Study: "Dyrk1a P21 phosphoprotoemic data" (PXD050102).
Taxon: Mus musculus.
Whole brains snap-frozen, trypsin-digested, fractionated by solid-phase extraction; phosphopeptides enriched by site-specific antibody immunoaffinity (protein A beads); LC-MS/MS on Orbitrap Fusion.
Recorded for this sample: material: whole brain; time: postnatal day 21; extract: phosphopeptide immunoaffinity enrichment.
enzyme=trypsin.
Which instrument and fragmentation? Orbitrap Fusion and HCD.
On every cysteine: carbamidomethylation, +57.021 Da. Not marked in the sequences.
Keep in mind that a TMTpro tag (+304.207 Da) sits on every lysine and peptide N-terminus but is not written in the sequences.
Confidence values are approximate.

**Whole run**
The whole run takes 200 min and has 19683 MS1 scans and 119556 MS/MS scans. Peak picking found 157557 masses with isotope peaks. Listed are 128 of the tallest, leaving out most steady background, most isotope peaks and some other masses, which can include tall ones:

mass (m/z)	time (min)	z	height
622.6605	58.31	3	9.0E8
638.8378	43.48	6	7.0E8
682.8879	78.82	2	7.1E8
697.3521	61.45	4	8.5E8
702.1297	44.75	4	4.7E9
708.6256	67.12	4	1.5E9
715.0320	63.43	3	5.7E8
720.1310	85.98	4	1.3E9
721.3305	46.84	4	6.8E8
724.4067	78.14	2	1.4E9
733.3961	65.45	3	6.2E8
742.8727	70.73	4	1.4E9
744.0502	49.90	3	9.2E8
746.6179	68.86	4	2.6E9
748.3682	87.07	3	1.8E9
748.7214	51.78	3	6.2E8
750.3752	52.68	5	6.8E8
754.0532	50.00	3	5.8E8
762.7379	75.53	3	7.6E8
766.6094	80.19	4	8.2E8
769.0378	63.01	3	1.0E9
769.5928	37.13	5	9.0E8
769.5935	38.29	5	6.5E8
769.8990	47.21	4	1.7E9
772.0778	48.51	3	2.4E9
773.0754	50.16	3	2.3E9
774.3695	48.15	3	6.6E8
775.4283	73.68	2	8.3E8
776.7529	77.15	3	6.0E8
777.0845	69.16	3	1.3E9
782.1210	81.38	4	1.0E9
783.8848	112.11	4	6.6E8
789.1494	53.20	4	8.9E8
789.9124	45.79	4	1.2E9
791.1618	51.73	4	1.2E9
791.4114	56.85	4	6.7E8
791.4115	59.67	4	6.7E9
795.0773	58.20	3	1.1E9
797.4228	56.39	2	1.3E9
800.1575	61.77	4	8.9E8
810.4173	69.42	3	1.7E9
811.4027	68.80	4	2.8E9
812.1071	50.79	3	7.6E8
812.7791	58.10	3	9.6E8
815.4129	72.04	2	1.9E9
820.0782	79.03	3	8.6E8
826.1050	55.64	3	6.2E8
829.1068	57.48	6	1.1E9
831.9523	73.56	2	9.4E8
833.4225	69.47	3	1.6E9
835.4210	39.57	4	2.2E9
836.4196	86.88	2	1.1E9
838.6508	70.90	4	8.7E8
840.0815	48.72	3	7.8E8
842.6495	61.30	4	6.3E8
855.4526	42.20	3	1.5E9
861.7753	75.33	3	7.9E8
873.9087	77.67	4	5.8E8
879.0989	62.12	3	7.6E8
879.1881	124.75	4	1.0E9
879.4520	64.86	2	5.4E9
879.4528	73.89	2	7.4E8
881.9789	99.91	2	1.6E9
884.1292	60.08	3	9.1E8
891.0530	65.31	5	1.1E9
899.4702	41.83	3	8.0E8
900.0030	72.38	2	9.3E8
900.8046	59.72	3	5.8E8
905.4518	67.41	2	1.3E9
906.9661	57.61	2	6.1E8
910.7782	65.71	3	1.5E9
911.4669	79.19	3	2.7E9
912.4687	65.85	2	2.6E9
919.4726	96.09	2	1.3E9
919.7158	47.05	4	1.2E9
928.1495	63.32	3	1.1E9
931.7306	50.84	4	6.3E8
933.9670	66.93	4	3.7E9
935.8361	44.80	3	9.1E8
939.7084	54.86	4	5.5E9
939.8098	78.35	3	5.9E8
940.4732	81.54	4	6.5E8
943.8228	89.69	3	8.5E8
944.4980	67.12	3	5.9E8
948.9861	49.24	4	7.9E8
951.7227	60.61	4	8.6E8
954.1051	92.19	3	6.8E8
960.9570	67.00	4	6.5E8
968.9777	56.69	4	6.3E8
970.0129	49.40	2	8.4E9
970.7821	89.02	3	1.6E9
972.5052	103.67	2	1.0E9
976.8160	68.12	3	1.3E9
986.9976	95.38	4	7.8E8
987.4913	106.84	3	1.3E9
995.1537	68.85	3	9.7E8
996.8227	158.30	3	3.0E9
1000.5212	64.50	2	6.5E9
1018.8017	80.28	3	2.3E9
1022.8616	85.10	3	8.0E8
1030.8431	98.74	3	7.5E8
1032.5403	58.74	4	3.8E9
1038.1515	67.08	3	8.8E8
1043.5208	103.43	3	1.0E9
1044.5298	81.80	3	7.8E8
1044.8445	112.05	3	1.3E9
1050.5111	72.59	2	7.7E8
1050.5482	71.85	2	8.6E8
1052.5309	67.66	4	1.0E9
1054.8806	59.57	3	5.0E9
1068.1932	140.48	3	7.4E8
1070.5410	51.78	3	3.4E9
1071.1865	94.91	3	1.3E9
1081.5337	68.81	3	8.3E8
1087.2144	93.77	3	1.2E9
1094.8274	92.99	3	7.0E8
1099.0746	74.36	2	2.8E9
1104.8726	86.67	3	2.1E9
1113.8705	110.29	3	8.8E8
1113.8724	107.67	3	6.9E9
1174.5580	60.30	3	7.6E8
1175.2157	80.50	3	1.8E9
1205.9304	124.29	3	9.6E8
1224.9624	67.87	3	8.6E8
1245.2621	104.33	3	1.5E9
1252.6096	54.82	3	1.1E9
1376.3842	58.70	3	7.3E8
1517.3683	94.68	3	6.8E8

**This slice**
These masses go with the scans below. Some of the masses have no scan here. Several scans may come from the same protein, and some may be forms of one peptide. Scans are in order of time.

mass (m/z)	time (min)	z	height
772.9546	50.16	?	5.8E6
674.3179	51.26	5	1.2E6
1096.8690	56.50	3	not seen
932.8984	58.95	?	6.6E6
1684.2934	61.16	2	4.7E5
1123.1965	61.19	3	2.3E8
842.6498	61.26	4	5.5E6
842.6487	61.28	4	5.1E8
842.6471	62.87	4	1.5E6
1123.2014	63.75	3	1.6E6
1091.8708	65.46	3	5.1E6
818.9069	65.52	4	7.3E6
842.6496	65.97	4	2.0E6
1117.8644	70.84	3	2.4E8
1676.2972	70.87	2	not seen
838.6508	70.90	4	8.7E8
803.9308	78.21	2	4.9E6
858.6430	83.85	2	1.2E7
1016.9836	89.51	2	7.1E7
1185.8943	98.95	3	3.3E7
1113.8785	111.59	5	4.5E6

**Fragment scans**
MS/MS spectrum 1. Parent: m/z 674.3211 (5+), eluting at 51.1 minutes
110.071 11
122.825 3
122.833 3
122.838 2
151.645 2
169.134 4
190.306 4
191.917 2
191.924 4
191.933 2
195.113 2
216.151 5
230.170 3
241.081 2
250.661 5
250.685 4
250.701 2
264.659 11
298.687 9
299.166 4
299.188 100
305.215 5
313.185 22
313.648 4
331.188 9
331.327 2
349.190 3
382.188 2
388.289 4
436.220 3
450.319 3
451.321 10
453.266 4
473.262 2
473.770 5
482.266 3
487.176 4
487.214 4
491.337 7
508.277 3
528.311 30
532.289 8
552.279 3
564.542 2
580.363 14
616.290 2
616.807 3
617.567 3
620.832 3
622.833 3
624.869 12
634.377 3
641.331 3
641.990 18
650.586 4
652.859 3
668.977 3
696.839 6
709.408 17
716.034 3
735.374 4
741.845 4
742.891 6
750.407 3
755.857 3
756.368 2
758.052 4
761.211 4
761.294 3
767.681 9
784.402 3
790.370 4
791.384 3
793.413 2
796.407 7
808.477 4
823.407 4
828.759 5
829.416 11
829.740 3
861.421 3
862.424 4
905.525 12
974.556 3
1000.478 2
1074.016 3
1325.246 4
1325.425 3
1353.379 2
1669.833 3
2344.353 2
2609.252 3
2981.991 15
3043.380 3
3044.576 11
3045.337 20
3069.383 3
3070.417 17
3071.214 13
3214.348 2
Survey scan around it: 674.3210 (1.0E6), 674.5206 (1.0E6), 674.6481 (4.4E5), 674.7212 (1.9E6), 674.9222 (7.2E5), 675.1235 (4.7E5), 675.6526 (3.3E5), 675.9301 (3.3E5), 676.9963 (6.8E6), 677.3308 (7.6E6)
Peptide call: M[Oxidation]AS[Phospho]PPPSGPPSAAHTPFHQS[Phospho]PVEEK
Posterior probability: 50%
Next best: M[Oxidation]ASPPPSGPPSAAHT[Phospho]PFHQS[Phospho]PVEEK, 20%; M[Oxidation]ASPPPS[Phospho]GPPSAAHTPFHQS[Phospho]PVEEK, 10%; M[Oxidation]ASPPPSGPPS[Phospho]AAHTPFHQS[Phospho]PVEEK, 5%; anything else, 15%
Too few site-determining ions to place the modification firmly.
Protein: Microtubule-associated protein 1A (Map1a, Q9QYR6)
Fragment ions (first sequence): 110.071 immonium H | 305.215 whole tag | 451.321 y1 | 453.266 y5^2 | 580.363 y2 | 709.408 y3 | 791.384 y10^2 | 808.477 y4 | 905.525 y5 | 974.556 y6-H3PO4

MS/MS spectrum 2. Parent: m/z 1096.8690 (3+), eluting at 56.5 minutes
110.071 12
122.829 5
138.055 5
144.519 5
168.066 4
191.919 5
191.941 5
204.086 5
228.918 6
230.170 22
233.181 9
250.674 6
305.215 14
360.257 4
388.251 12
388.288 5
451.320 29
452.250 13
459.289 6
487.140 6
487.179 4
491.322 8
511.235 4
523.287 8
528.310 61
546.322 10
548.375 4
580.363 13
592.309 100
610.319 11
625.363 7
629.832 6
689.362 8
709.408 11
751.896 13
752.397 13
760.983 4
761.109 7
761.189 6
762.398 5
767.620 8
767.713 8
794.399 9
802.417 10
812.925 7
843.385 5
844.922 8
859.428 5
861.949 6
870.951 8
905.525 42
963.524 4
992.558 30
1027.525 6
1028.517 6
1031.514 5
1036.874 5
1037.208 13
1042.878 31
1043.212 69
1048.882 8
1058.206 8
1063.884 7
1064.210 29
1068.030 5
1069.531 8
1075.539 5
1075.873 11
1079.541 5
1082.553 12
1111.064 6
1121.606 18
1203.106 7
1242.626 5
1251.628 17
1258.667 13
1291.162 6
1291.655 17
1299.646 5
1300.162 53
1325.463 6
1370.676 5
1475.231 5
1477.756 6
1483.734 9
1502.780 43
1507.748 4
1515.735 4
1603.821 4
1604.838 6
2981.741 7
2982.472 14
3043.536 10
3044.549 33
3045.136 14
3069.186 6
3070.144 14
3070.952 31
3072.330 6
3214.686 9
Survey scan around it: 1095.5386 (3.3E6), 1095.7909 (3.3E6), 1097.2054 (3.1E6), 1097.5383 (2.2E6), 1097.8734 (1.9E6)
Peptide call: M[Oxidation]AS[Phospho]PPPSGPPSAAHTPFHQ[Deamidated]SPVEEK
Posterior probability: 90%
Next best: none
Protein: Microtubule-associated protein 1A (Map1a, Q9QYR6)
Fragment ions: 110.071 immonium H | 305.215 whole tag | 451.320 y1 | 452.250 b1 | 459.289 b2-CH4SO | 523.287 b2 | 580.363 y2 | 592.309 b3-H3PO4 | 629.832 y8^2 | 689.362 b4-H3PO4 | 709.408 y3 | 751.896 y10^2 | 752.397 y10^2 13C | 794.399 b14-H3PO4^2 | 802.417 y11^2 | 843.385 b14^2 | 844.922 b15-H3PO4^2 | 861.949 y12-H2O^2 | 870.951 y12^2 | 905.525 y5 | 992.558 y6 | 1027.525 b8-H3PO4 | 1064.210 p-H3PO4^3 | 1075.539 p-CH4SO^3 | 1075.873 p-CH4SO^3 13C | 1082.553 y17^2 | 1111.064 y18^2 | 1121.606 y7 | 1203.106 y20^2 | 1242.626 y21-H2O^2 | 1251.628 y21^2 | 1258.667 y8 | 1291.162 y22-H2O^2 | 1291.655 y22-NH3^2 | 1300.162 y22^2 | 1502.780 y10 | 1603.821 y11 | 1604.838 y11 13C

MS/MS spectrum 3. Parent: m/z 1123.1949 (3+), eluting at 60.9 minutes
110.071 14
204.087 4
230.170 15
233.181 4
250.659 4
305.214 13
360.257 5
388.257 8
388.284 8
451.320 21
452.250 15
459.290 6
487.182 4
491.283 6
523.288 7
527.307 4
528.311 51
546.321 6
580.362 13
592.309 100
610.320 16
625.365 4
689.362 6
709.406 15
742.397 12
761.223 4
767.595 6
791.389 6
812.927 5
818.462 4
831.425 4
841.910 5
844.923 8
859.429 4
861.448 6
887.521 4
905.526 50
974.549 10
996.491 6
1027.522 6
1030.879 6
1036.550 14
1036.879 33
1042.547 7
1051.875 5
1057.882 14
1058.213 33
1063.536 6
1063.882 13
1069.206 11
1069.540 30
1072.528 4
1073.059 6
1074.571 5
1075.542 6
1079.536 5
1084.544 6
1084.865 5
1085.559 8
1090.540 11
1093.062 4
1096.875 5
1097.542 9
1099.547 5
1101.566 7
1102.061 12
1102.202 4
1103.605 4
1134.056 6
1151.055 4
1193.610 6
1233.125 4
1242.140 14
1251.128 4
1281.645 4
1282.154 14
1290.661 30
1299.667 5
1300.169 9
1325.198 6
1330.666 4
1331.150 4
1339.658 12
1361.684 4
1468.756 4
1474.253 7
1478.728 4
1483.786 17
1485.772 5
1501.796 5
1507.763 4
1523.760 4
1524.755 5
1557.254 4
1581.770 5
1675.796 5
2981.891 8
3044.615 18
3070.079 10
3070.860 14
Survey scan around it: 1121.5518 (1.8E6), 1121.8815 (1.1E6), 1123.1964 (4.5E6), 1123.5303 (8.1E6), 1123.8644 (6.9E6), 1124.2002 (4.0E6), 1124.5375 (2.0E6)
Against scan 2, this peptide measures about 78.98 Da heavier. Recurring here: scan 2's b1, b2, y1, y2, y3 and y5. Moved by the same mass, divided by the ion's charge: that scan's y10 to 1581.770, y10^2 to 791.389, y11^2 to 841.910, y22^2 to 1339.658.
Peptide call: M[Oxidation]AS[Phospho]PPPSGPPSAAHTPFHQS[Phospho]PVEEK
Posterior probability: 98%
Next best: none
Protein: Microtubule-associated protein 1A (Map1a, Q9QYR6)
Fragment ions: 110.071 immonium H | 305.214 whole tag | 451.320 y1 | 452.250 b1 | 459.290 b2-CH4SO | 523.288 b2 | 580.362 y2 | 592.309 b3-H3PO4 | 689.362 b4-H3PO4 | 709.406 y3 | 742.397 y10-H3PO4^2 | 791.389 y10^2 | 841.910 y11^2 | 844.923 b15-H3PO4^2 | 861.448 y12-H3PO4^2 | 887.521 y5-H2O | 905.526 y5 | 974.549 y6-H3PO4 | 1027.522 b8-H3PO4 | 1072.528 y6 | 1073.059 y17-H3PO4^2 | 1090.540 p-H3PO4^3 | 1099.547 b19-H3PO4^2 | 1101.566 y18-H3PO4^2 | 1102.061 y18-H3PO4^2 13C | 1193.610 y20-H3PO4^2 | 1242.140 y21-H3PO4^2 | 1290.661 y22-H3PO4^2 | 1331.150 y22-NH3^2 | 1339.658 y22^2 | 1483.786 y10-H3PO4 | 1581.770 y10

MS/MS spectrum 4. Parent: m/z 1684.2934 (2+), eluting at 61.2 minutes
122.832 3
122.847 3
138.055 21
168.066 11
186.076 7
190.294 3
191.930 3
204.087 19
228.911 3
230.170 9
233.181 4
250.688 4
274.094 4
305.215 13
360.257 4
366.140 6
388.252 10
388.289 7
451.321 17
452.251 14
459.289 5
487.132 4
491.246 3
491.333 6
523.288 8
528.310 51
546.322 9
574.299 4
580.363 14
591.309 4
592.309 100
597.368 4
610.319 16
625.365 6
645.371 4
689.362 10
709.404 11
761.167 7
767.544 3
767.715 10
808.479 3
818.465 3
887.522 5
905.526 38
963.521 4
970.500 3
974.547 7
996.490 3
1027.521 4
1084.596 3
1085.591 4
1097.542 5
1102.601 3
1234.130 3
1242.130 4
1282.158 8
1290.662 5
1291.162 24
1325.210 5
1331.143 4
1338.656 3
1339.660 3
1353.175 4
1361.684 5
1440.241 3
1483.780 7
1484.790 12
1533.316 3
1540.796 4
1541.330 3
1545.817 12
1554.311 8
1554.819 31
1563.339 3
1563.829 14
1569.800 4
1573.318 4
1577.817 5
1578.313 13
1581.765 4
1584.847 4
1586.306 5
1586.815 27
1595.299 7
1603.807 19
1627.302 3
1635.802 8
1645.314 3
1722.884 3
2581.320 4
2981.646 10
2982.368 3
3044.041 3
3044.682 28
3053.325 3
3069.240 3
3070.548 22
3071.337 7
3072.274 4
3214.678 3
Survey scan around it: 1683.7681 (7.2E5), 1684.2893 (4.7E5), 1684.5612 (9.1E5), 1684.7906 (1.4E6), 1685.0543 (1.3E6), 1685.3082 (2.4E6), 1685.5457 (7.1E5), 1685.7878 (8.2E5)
The same neutral mass as scan 3, at another charge and at about the same time. The peaks in common include that scan's b1, b2, y1, y2, y3, y5, y10 and y22^2.
Peptide call: M[Oxidation]AS[Phospho]PPPSGPPSAAHTPFHQS[Phospho]PVEEK
Posterior probability: 98%
Next best: none
Protein: Microtubule-associated protein 1A (Map1a, Q9QYR6)
Fragment ions: 305.215 whole tag | 451.321 y1 | 452.251 b1 | 459.289 b2-CH4SO | 523.288 b2 | 580.363 y2 | 592.309 b3-H3PO4 | 689.362 b4-H3PO4 | 709.404 y3 | 808.479 y4 | 887.522 y5-H2O | 905.526 y5 | 970.500 b7-H3PO4 | 974.547 y6-H3PO4 | 1027.521 b8-H3PO4 | 1102.601 y7-H3PO4 | 1242.130 y21-H3PO4^2 | 1290.662 y22-H3PO4^2 | 1331.143 y22-NH3^2 | 1339.660 y22^2 | 1483.780 y10-H3PO4 | 1484.790 y10-H3PO4 13C | 1581.765 y10 | 1584.847 y11-H3PO4

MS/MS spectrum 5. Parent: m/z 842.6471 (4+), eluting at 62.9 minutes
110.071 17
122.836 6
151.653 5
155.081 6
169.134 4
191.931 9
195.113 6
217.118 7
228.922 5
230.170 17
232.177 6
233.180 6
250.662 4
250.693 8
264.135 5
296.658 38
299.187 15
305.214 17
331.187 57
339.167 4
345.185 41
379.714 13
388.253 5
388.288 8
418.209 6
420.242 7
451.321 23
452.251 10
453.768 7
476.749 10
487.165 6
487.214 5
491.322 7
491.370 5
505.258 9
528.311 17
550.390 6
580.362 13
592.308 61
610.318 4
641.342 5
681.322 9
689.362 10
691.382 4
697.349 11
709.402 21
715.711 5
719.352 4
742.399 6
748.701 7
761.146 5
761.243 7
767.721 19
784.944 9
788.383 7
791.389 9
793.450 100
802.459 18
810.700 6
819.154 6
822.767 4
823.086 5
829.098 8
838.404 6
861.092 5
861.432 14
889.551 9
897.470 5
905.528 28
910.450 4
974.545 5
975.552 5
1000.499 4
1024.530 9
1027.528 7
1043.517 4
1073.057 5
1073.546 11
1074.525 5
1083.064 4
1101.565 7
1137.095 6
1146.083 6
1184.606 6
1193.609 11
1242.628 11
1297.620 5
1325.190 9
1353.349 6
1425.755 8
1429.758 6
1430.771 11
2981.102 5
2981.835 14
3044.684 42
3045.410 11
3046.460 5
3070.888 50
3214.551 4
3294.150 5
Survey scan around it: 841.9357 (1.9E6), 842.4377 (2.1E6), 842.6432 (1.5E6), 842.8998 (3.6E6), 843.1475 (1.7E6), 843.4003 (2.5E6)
Same neutral mass as scan 3, at another charge, but 2 min later. Recurring here: scan 3's b1, y1, y2, y3, y5 and y10^2.
Peptide call: M[Oxidation]AS[Phospho]PPPSGPPSAAHTPFHQS[Phospho]PVEEK
Posterior probability: 98%
Next best: none
Protein: Microtubule-associated protein 1A (Map1a, Q9QYR6)
Fragment ions: 110.071 immonium H | 305.214 whole tag | 339.167 internal PPSG | 451.321 y1 | 452.251 b1 | 580.362 y2 | 592.308 b3-H3PO4 | 689.362 b4-H3PO4 | 709.402 y3 | 742.399 y10-H3PO4^2 | 791.389 y10^2 | 838.404 p-NH3^4 | 861.092 y21^3 | 861.432 y21^3 13C | 905.528 y5 | 910.450 y12^2 | 974.545 y6-H3PO4 | 975.552 y6-H3PO4 13C | 1024.530 y16-H3PO4^2 | 1027.528 b8-H3PO4 | 1073.057 y17-H3PO4^2 | 1101.565 y18-H3PO4^2 | 1193.609 y20-H3PO4^2

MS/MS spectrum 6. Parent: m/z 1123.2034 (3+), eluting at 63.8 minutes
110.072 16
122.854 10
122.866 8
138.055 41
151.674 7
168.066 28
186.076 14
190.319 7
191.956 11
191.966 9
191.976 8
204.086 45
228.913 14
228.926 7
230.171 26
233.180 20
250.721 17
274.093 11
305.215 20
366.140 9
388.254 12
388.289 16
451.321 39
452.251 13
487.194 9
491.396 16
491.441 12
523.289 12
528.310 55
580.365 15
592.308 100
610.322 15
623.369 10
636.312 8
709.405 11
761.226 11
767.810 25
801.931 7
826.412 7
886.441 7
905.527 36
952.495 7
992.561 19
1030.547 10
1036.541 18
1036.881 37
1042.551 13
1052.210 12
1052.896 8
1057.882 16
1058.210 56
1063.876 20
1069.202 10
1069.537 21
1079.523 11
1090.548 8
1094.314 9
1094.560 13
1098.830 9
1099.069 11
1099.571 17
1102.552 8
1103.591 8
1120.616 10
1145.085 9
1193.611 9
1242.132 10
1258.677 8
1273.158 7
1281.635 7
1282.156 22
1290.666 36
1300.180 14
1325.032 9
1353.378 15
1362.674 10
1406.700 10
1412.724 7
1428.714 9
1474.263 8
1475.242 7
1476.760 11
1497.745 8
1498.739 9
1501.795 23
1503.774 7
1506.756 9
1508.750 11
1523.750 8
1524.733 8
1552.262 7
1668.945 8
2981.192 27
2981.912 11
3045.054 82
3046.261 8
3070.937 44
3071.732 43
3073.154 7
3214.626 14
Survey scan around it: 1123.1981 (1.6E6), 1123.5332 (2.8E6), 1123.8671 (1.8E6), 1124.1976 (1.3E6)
The same neutral mass as scan 4, in a different charge state, but 3 min later. A modification may sit on another residue here, which would move the fragments between the two sites. Shared peaks include scan 4's b1, b2, y1, y2, y3 and y5.
Peptide call: M[Oxidation]AS[Phospho]PPPS[Phospho]GPPSAAHTPFHQSPVEEK
Posterior probability: 50%
Next best: M[Oxidation]AS[Phospho]PPPSGPPS[Phospho]AAHTPFHQSPVEEK, 35%; M[Oxidation]AS[Phospho]PPPSGPPSAAHT[Phospho]PFHQSPVEEK, 10%
Too few site-determining ions to place the modification firmly.
Protein: Microtubule-associated protein 1A (Map1a, Q9QYR6)
Fragment ions (first sequence): 110.072 immonium H | 305.215 whole tag | 451.321 y1 | 452.251 b1 | 523.289 b2 | 580.365 y2 | 592.308 b3-H3PO4 | 709.405 y3 | 801.931 y11^2 | 905.527 y5 | 992.561 y6 | 1090.548 p-H3PO4^3 | 1103.591 y7-NH3 | 1120.616 y7 | 1145.085 y19-H3PO4^2 | 1193.611 y20-H3PO4^2 | 1242.132 y21-H3PO4^2 | 1290.666 y22-H3PO4^2 | 1501.795 y10

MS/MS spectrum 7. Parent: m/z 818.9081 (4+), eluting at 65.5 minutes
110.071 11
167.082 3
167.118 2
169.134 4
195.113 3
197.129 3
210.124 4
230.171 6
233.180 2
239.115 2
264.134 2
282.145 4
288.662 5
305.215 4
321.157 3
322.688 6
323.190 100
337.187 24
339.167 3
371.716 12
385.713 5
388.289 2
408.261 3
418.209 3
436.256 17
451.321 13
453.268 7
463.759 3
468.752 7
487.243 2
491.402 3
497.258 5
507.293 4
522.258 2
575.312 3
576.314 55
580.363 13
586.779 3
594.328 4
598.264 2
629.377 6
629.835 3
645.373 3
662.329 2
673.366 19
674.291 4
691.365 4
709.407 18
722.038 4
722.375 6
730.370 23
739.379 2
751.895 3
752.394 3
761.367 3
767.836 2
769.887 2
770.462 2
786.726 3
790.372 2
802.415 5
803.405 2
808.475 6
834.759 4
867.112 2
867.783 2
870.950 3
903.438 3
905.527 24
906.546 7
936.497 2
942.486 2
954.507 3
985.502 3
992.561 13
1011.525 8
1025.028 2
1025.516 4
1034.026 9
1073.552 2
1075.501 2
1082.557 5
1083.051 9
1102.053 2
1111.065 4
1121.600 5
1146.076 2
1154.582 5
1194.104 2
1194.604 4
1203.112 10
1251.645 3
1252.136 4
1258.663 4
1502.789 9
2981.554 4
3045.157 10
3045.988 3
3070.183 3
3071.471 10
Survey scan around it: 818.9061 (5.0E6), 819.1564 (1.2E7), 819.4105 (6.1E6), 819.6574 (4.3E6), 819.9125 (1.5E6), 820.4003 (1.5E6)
Compared with scan 2, the neutral mass is about 15.98 Da lighter. Shared peaks include that scan's y3, y5, y6, y7, y8, y8^2, y10 and y10^2. Moved by the same mass: scan 2's b2 to 507.293.
Peptide call: MASPPPSGPPSAAHT[Phospho]PFHQ[Deamidated]SPVEEK
Posterior probability: 90%
Next best: none
Protein: Microtubule-associated protein 1A (Map1a, Q9QYR6)
Fragment ions: 110.071 immonium H | 264.134 internal SPP-H2O | 282.145 internal SPP | 305.215 whole tag | 339.167 internal PPSG | 408.261 a1 | 436.256 b1 | 451.321 y1 | 453.268 y5^2 | 507.293 b2 | 576.314 b3-H2O | 580.363 y2 | 594.328 b3 | 598.264 internal PFHQ[Deamidated]S | 629.835 y8^2 | 673.366 b4-H2O | 709.407 y3 | 751.895 y10^2 | 752.394 y10^2 13C | 808.475 y4 | 905.527 y5 | 954.507 b7-H2O | 992.561 y6 | 1011.525 b8-H2O | 1025.028 y16-H3PO4^2 | 1073.552 y17-H3PO4^2 | 1102.053 y18-H3PO4^2 | 1121.600 y7 | 1194.104 y20-H3PO4^2 | 1194.604 y20-H3PO4^2 13C | 1258.663 y8 | 1502.789 y10

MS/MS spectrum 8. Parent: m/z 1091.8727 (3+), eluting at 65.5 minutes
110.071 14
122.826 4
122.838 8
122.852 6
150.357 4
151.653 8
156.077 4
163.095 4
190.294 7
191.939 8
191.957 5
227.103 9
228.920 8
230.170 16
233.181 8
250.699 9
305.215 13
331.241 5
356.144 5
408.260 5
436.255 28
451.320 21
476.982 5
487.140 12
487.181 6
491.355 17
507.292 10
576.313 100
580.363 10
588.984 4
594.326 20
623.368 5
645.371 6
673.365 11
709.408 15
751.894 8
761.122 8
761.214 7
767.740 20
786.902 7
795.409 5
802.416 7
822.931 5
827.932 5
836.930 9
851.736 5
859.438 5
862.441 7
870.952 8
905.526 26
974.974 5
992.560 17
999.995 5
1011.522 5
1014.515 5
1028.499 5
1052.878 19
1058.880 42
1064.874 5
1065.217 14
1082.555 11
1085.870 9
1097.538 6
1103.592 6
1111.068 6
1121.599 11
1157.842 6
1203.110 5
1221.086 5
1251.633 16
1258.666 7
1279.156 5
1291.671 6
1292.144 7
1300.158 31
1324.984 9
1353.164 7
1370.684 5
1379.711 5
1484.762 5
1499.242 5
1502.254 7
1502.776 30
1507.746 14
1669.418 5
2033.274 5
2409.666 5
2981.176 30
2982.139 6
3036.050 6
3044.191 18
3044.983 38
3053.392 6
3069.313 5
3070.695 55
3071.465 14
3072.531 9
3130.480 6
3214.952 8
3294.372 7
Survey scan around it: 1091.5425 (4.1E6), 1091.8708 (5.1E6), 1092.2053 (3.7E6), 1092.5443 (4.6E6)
Peptide call: MASPPPSGPPSAAHT[Phospho]PFHQ[Deamidated]SPVEEK isolated at M+1
Posterior probability: 90%
Next best: none
Protein: Microtubule-associated protein 1A (Map1a, Q9QYR6)
Fragment ions: 110.071 immonium H | 305.215 whole tag | 408.260 a1 | 436.255 b1 | 451.320 y1 | 507.292 b2 | 576.313 b3-H2O | 580.363 y2 | 594.326 b3 | 673.365 b4-H2O | 709.408 y3 | 751.894 y10^2 | 795.409 b14^2 | 836.930 b15-H3PO4^2 | 905.526 y5 | 992.560 y6 | 1011.522 b8-H2O | 1058.880 p-H3PO4^3 | 1085.870 p-NH3^3 | 1103.592 y7-H2O | 1121.599 y7 | 1258.666 y8 | 1484.762 y10-H2O | 1502.776 y10

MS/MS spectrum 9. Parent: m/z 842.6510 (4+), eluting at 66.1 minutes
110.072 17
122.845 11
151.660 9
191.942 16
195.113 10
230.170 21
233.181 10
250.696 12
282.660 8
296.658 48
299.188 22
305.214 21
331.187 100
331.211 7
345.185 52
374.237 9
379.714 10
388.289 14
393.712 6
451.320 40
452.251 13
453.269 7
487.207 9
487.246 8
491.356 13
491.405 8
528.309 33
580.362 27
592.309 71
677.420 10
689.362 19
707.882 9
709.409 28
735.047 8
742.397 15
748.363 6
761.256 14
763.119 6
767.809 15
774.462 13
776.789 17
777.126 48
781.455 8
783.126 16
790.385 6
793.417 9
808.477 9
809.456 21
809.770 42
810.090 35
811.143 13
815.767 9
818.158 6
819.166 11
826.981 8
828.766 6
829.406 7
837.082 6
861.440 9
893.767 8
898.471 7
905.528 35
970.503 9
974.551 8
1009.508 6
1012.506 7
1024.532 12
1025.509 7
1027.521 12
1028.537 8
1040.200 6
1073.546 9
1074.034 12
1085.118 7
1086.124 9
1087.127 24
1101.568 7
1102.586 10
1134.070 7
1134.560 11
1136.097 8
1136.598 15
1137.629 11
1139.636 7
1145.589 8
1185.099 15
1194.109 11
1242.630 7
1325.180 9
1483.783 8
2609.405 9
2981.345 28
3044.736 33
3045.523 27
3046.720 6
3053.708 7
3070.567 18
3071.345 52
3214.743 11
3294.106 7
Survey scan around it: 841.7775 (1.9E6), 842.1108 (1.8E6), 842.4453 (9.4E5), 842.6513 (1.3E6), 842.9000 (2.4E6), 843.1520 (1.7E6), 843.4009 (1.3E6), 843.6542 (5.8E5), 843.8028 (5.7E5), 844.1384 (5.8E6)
Same neutral mass as scan 4, in a different charge state, but 5 min later. Recurring here: scan 4's b1, y1, y2, y3, y4 and y5.
Peptide call: M[Oxidation]AS[Phospho]PPPSGPPSAAHTPFHQS[Phospho]PVEEK
Posterior probability: 99%
Next best: none
Protein: Microtubule-associated protein 1A (Map1a, Q9QYR6)
Fragment ions: 110.072 immonium H | 305.214 whole tag | 451.320 y1 | 452.251 b1 | 453.269 y5^2 | 580.362 y2 | 592.309 b3-H3PO4 | 689.362 b4-H3PO4 | 709.409 y3 | 742.397 y10-H3PO4^2 | 748.363 y17^3 | 808.477 y4 | 818.158 p-H3PO4^4 | 861.440 y12-H3PO4^2 | 905.528 y5 | 970.503 b7-H3PO4 | 974.551 y6-H3PO4 | 1024.532 y16-H3PO4^2 | 1027.521 b8-H3PO4 | 1101.568 y18-H3PO4^2 | 1483.783 y10-H3PO4

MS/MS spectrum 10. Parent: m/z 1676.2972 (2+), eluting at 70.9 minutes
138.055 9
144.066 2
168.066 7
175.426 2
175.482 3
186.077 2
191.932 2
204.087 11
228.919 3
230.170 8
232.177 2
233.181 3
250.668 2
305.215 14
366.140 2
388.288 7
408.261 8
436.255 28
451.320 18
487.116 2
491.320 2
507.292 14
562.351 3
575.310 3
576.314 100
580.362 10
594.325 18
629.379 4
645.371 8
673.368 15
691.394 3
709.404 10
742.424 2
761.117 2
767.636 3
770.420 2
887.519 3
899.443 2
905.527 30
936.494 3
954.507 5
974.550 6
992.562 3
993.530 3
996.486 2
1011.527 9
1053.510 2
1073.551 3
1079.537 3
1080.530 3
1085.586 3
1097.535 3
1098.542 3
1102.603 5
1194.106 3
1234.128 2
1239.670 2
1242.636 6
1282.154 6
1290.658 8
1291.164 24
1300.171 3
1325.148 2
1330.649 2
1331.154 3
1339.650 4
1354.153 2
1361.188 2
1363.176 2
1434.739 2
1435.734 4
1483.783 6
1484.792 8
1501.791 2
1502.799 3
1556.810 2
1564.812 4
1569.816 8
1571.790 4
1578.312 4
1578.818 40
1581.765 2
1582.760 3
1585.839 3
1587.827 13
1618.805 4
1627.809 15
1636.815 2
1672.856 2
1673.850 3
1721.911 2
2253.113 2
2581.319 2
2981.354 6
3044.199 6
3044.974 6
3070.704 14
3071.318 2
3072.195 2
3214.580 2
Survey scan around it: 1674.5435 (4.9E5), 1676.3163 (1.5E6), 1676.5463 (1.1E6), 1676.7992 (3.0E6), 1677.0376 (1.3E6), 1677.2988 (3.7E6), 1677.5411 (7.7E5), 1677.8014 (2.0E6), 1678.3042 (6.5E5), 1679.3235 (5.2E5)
Compared with scan 5, the neutral mass is about 15.98 Da lighter. Shared peaks include that scan's y1, y2, y3 and y5.
Peptide call: MAS[Phospho]PPPSGPPSAAHTPFHQS[Phospho]PVEEK
Posterior probability: 95%
Next best: none
Protein: Microtubule-associated protein 1A (Map1a, Q9QYR6)
Fragment ions: 305.215 whole tag | 408.261 a1 | 436.255 b1 | 451.320 y1 | 507.292 b2 | 562.351 y2-H2O | 576.314 b3-H3PO4 | 580.362 y2 | 673.368 b4-H3PO4 | 691.394 y3-H2O | 709.404 y3 | 770.420 b5-H3PO4 | 887.519 y5-H2O | 905.527 y5 | 954.507 b7-H3PO4 | 974.550 y6-H3PO4 | 1011.527 b8-H3PO4 | 1102.603 y7-H3PO4 | 1239.670 y8-H3PO4 | 1290.658 y22-H3PO4^2 | 1330.649 y22-H2O^2 | 1331.154 y22-H2O^2 13C | 1339.650 y22^2 | 1434.739 b13-H3PO4 | 1483.783 y10-H3PO4 | 1484.792 y10-H3PO4 13C | 1571.790 b14-H3PO4 | 1581.765 y10 | 1582.760 y10 13C | 1672.856 b15-H3PO4 | 1673.850 b15-H3PO4 13C

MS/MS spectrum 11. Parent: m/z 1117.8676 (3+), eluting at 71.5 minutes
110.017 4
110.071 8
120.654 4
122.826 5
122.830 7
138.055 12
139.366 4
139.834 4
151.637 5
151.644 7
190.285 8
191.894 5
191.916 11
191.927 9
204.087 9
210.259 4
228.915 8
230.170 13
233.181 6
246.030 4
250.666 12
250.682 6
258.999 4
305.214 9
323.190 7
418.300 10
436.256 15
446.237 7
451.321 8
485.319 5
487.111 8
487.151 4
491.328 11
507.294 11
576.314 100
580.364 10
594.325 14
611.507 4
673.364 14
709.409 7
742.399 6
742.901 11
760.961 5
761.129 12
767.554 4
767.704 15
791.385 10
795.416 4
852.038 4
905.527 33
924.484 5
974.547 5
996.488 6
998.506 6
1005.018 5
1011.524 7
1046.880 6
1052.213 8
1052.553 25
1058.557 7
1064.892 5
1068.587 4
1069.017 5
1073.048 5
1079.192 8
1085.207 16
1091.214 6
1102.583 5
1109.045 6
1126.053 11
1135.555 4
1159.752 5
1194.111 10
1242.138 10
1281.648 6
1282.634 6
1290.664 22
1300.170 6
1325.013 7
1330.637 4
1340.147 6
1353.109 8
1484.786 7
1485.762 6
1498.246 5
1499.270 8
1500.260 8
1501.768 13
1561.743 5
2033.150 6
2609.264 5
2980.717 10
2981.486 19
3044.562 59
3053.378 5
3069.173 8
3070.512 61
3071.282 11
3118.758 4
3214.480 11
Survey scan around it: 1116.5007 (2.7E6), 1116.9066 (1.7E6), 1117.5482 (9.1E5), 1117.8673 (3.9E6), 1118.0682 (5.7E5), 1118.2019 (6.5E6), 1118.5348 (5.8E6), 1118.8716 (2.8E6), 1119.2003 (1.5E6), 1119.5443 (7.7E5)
Same neutral mass as scan 10, in a different charge state. Shared peaks include scan 10's b1, b2, y1, y2, y3 and y5.
Peptide call: MAS[Phospho]PPPSGPPSAAHTPFHQS[Phospho]PVEEK
Posterior probability: 75%
Next best: MASPPPS[Phospho]GPPSAAHTPFHQS[Phospho]PVEEK, 5%; anything else, 20%
Too few site-determining ions to place the modification firmly.
Protein: Microtubule-associated protein 1A (Map1a, Q9QYR6)
Fragment ions (first sequence): 110.071 immonium H | 305.214 whole tag | 436.256 b1 | 451.321 y1 | 507.294 b2 | 576.314 b3-H3PO4 | 580.364 y2 | 673.364 b4-H3PO4 | 709.409 y3 | 742.399 y10-H3PO4^2 | 742.901 y10-H3PO4^2 13C | 791.385 y10^2 | 905.527 y5 | 974.547 y6-H3PO4 | 1011.524 b8-H3PO4 | 1073.048 y17-H3PO4^2 | 1085.207 p-H3PO4^3 | 1242.138 y21-H3PO4^2 | 1290.664 y22-H3PO4^2 | 1330.637 y22-H2O^2

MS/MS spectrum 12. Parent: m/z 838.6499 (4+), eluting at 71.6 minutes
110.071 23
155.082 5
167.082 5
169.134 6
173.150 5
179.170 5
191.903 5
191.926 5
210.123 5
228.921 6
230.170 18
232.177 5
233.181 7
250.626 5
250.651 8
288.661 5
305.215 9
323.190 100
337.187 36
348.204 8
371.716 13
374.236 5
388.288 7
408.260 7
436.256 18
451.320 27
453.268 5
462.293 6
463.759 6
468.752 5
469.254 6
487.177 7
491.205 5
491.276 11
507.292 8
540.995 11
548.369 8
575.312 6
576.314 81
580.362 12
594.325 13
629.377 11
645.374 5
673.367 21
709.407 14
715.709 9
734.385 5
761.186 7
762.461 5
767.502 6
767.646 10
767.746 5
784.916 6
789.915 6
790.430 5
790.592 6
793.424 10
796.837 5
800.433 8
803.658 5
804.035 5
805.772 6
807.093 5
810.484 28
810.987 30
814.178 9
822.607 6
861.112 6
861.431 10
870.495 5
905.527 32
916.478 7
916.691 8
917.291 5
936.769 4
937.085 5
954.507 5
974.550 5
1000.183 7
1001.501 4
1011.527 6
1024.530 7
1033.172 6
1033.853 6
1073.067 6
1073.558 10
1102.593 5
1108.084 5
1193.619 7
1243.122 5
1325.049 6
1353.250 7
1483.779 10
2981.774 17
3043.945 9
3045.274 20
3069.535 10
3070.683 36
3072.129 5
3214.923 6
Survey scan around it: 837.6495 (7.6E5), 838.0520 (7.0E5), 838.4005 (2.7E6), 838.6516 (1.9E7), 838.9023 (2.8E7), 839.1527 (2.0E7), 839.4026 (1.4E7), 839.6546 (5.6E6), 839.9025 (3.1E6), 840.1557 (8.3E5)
Same neutral mass as scan 10, in a different charge state. The peaks in common include that scan's b1, b2, y1, y2, y3 and y5.
Peptide call: MAS[Phospho]PPPSGPPSAAHTPFHQS[Phospho]PVEEK
Posterior probability: 85%
Next best: MASPPPS[Phospho]GPPSAAHTPFHQS[Phospho]PVEEK, 5%
Too few site-determining ions to place the modification firmly.
Protein: Microtubule-associated protein 1A (Map1a, Q9QYR6)
Fragment ions (first sequence): 110.071 immonium H | 305.215 whole tag | 408.260 a1 | 436.256 b1 | 451.320 y1 | 453.268 y5^2 | 507.292 b2 | 576.314 b3-H3PO4 | 580.362 y2 | 673.367 b4-H3PO4 | 709.407 y3 | 905.527 y5 | 954.507 b7-H3PO4 | 974.550 y6-H3PO4 | 1011.527 b8-H3PO4 | 1024.530 y16-H3PO4^2 | 1073.067 y17-H3PO4^2 | 1193.619 y20-H3PO4^2 | 1483.779 y10-H3PO4

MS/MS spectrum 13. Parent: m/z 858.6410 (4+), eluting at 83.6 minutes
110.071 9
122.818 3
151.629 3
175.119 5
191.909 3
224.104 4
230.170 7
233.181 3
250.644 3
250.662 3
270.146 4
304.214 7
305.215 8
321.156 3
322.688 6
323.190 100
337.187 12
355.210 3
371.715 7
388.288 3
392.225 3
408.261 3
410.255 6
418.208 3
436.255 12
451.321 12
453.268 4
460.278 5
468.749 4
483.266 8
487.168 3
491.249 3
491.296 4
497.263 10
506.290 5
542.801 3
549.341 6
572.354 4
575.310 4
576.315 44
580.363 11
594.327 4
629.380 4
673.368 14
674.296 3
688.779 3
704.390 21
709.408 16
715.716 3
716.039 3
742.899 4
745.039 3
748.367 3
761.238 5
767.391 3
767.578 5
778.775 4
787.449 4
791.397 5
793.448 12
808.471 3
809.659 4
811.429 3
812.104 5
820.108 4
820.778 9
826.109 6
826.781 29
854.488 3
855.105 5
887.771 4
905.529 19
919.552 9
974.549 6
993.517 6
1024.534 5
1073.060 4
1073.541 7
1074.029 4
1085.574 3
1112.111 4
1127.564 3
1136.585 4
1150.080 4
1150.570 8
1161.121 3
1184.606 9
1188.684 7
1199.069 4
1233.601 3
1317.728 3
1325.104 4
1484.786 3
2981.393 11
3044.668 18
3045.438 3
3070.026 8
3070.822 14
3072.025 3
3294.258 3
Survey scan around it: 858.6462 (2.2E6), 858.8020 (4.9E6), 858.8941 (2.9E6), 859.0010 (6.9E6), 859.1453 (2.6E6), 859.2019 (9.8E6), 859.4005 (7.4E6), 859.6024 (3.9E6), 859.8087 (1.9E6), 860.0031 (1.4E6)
Compared with scan 10, this peptide measures about 79.96 Da heavier. Recurring here: that scan's b1, y1, y2, y3 and y5.
Peptide call: MAS[Phospho]PPPS[Phospho]GPPSAAHTPFHQS[Phospho]PVEEK
Posterior probability: 90%
Next best: none
Protein: Microtubule-associated protein 1A (Map1a, Q9QYR6)
Fragment ions: 110.071 immonium H | 305.215 whole tag | 355.210 y3^2 | 408.261 a1 | 436.255 b1 | 451.321 y1 | 453.268 y5^2 | 576.315 b3-H3PO4 | 580.363 y2 | 673.368 b4-H3PO4 | 674.296 b3 | 709.408 y3 | 748.367 y17^3 | 791.397 y10^2 | 808.471 y4 | 905.529 y5 | 974.549 y6-H3PO4 | 1024.534 y16-H3PO4^2 | 1073.060 y17-H3PO4^2 | 1150.570 y18^2 | 1233.601 y20-H3PO4^2

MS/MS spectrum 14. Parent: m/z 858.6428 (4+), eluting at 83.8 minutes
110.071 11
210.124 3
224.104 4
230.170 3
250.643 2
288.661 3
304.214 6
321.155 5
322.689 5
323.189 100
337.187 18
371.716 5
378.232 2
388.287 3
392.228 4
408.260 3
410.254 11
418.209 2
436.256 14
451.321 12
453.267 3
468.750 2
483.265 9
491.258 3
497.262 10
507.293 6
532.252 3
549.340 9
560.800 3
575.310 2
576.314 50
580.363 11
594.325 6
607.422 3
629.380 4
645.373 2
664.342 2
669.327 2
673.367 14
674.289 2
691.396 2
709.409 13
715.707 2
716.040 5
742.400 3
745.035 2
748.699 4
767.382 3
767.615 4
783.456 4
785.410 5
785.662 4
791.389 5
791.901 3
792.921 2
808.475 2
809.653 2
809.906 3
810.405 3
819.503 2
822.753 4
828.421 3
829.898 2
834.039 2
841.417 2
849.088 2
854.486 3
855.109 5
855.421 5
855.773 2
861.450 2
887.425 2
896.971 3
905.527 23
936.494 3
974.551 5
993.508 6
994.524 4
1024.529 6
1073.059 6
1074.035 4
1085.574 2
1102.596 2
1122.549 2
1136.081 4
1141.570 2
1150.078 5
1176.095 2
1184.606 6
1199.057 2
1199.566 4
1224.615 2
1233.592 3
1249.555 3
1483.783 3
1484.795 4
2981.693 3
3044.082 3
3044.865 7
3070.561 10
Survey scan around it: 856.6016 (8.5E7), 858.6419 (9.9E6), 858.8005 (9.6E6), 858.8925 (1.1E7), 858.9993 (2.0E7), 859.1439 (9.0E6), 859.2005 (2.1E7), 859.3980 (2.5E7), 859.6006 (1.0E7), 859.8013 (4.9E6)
The same precursor as scan 13 and at about the same time. The peaks in common include scan 13's b3, y1, y2, y3, y4, y5, y5^2 and y10^2.
Peptide call: MAS[Phospho]PPPS[Phospho]GPPSAAHTPFHQS[Phospho]PVEEK
Posterior probability: 95%
Next best: none
Protein: Microtubule-associated protein 1A (Map1a, Q9QYR6)
Fragment ions: 110.071 immonium H | 408.260 a1 | 436.256 b1 | 451.321 y1 | 453.267 y5^2 | 507.293 b2 | 576.314 b3-H3PO4 | 580.363 y2 | 669.327 y8^2 | 673.367 b4-H3PO4 | 674.289 b3 | 691.396 y3-H2O | 709.409 y3 | 742.400 y10-H3PO4^2 | 791.389 y10^2 | 792.921 y11-H3PO4^2 | 808.475 y4 | 861.450 y12-H3PO4^2 | 896.971 y13-H3PO4^2 | 905.527 y5 | 974.551 y6-H3PO4 | 1024.529 y16-H3PO4^2 | 1073.059 y17-H3PO4^2 | 1233.592 y20-H3PO4^2 | 1483.783 y10-H3PO4 | 1484.795 y10-H3PO4 13C

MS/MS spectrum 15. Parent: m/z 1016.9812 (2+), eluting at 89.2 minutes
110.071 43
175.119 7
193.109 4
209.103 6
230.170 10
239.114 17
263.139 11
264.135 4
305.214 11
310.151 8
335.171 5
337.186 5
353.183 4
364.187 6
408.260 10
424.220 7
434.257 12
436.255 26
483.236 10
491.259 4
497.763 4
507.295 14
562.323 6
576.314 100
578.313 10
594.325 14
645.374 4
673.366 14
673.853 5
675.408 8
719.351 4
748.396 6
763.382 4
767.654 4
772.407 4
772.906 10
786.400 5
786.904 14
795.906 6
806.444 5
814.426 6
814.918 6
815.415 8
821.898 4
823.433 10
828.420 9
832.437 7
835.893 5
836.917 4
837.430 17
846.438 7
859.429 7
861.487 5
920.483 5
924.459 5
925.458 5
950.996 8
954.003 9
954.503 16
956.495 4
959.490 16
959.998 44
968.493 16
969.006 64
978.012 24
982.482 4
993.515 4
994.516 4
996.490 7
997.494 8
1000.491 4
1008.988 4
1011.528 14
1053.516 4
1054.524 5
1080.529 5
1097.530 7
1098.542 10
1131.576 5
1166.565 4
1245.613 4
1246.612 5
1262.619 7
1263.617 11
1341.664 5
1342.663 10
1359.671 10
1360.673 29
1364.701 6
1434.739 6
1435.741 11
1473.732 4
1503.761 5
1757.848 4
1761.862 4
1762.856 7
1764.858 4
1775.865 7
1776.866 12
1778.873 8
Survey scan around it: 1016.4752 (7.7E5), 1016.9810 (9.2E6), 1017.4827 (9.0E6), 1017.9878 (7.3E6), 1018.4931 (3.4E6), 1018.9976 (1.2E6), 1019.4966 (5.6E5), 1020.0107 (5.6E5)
Relative to scan 10, the neutral mass is about 1318.63 Da lighter. Shared peaks include that scan's b1 and b2. Shifted by that mass: that scan's y10 to 263.139 (y2 here).
Peptide call: MAS[Phospho]PPPSGPPSAAHTPF
Posterior probability: 80%
Next best: MASPPPS[Phospho]GPPSAAHTPF, 15%
Too few site-determining ions to place the modification firmly.
Protein: Microtubule-associated protein 1A (Map1a, Q9QYR6)
Fragment ions (first sequence): 110.071 immonium H | 263.139 y2 | 305.214 whole tag | 310.151 internal AHT | 353.183 internal PPSA | 364.187 y3 | 408.260 a1 | 424.220 internal PPSAA | 436.255 b1 | 483.236 y4-H2O | 507.295 b2 | 576.314 b3-H3PO4 | 673.366 b4-H3PO4 | 786.400 b14-H3PO4^2 | 924.459 y9 | 925.458 y9 13C | 954.503 b7-H3PO4 | 1011.528 b8-H3PO4 | 1262.619 y13 | 1341.664 y14-H2O | 1359.671 y14 | 1434.739 b13-H3PO4

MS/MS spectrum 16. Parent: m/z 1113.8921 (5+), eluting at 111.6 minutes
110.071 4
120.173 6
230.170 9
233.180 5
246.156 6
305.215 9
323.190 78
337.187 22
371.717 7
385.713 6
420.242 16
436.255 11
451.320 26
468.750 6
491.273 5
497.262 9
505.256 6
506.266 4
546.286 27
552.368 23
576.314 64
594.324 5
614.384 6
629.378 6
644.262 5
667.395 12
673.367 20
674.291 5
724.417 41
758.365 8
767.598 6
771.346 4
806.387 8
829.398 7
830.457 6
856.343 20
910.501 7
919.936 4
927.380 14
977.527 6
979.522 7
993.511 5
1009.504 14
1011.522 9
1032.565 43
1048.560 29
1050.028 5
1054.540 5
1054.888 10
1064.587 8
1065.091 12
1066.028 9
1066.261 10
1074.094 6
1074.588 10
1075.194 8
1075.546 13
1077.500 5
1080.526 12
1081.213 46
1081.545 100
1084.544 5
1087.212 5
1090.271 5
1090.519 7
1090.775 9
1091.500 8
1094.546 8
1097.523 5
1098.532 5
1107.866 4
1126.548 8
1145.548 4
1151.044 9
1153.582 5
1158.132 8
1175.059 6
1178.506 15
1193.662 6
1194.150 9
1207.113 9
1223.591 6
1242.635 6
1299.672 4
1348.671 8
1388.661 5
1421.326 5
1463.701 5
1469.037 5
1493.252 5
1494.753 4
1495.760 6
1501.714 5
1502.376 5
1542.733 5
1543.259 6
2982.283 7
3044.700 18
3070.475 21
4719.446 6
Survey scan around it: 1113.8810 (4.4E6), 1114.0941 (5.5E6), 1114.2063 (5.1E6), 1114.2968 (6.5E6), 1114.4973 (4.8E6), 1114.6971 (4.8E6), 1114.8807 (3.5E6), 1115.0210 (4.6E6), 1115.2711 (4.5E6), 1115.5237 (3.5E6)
Peptide call: MAS[Phospho]PPPSGPPSAAHT[Phospho]PFHQS[Phospho]PVEEKSEPQDFQEDS[Phospho]WGDTK
Posterior probability: 25%
Next best: MAS[Phospho]PPPSGPPSAAHTPFHQS[Phospho]PVEEKS[Phospho]EPQDFQEDS[Phospho]WGDTK, 20%; MAS[Phospho]PPPSGPPSAAHT[Phospho]PFHQSPVEEKS[Phospho]EPQDFQEDS[Phospho]WGDTK, 15%; MAS[Phospho]PPPSGPPS[Phospho]AAHTPFHQS[Phospho]PVEEKSEPQDFQEDS[Phospho]WGDTK, 10%; anything else, 30%
Too few site-determining ions to place the modification firmly.
Protein: Microtubule-associated protein 1A (Map1a, Q9QYR6), if the peptide is right
Fragment ions (first sequence): 110.071 immonium H | 305.215 whole tag | 436.255 b1 | 451.320 y1 | 552.368 y2 | 576.314 b3-H3PO4 | 667.395 y3 | 673.367 b4-H3PO4 | 674.291 b3 | 724.417 y4 | 771.346 b4 | 910.501 y5 | 919.936 y13-H3PO4^2 | 979.522 y6-H3PO4 | 1011.522 b8-H3PO4 | 1077.500 y6 | 1091.500 b8-H2O | 1094.546 y7-H3PO4 | 1223.591 y8-H3PO4

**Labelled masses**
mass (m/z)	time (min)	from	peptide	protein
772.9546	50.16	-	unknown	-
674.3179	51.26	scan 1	M[Oxidation]AS[Phospho]PPPSGPPSAAHTPFHQS[Phospho]PVEEK (site uncertain)	Map1a
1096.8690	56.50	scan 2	M[Oxidation]AS[Phospho]PPPSGPPSAAHTPFHQ[Deamidated]SPVEEK	Map1a
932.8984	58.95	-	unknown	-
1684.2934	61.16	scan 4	M[Oxidation]AS[Phospho]PPPSGPPSAAHTPFHQS[Phospho]PVEEK	Map1a
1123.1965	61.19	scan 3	M[Oxidation]AS[Phospho]PPPSGPPSAAHTPFHQS[Phospho]PVEEK	Map1a
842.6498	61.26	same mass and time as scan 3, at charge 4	M[Oxidation]AS[Phospho]PPPSGPPSAAHTPFHQS[Phospho]PVEEK	Map1a
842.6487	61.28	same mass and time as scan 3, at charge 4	M[Oxidation]AS[Phospho]PPPSGPPSAAHTPFHQS[Phospho]PVEEK	Map1a
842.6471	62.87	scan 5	M[Oxidation]AS[Phospho]PPPSGPPSAAHTPFHQS[Phospho]PVEEK	Map1a
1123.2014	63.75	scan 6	M[Oxidation]AS[Phospho]PPPS[Phospho]GPPSAAHTPFHQSPVEEK (site uncertain)	Map1a
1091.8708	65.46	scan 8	MASPPPSGPPSAAHT[Phospho]PFHQ[Deamidated]SPVEEK isolated at M+1	Map1a
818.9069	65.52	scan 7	MASPPPSGPPSAAHT[Phospho]PFHQ[Deamidated]SPVEEK	Map1a
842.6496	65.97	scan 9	M[Oxidation]AS[Phospho]PPPSGPPSAAHTPFHQS[Phospho]PVEEK	Map1a
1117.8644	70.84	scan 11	MAS[Phospho]PPPSGPPSAAHTPFHQS[Phospho]PVEEK (site uncertain)	Map1a
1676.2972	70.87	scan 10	MAS[Phospho]PPPSGPPSAAHTPFHQS[Phospho]PVEEK	Map1a
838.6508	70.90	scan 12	MAS[Phospho]PPPSGPPSAAHTPFHQS[Phospho]PVEEK (site uncertain)	Map1a
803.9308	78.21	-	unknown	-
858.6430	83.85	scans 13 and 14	MAS[Phospho]PPPS[Phospho]GPPSAAHTPFHQS[Phospho]PVEEK	Map1a
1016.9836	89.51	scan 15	MAS[Phospho]PPPSGPPSAAHTPF (site uncertain)	Map1a
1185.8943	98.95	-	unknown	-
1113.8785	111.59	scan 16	MAS[Phospho]PPPSGPPSAAHT[Phospho]PFHQS[Phospho]PVEEKSEPQDFQEDS[Phospho]WGDTK (only a guess)	Map1a, if the peptide is right

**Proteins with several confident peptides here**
- Scans 1, 2, 3, 4, 5, 6, 7, 8, 9, 10, 11, 12, 13, 14 and 15: 2 peptides of Microtubule-associated protein 1A (Map1a, Q9QYR6). These scans cover residues 989-1013 of its 2776 residues. Scan 16 may belong here too.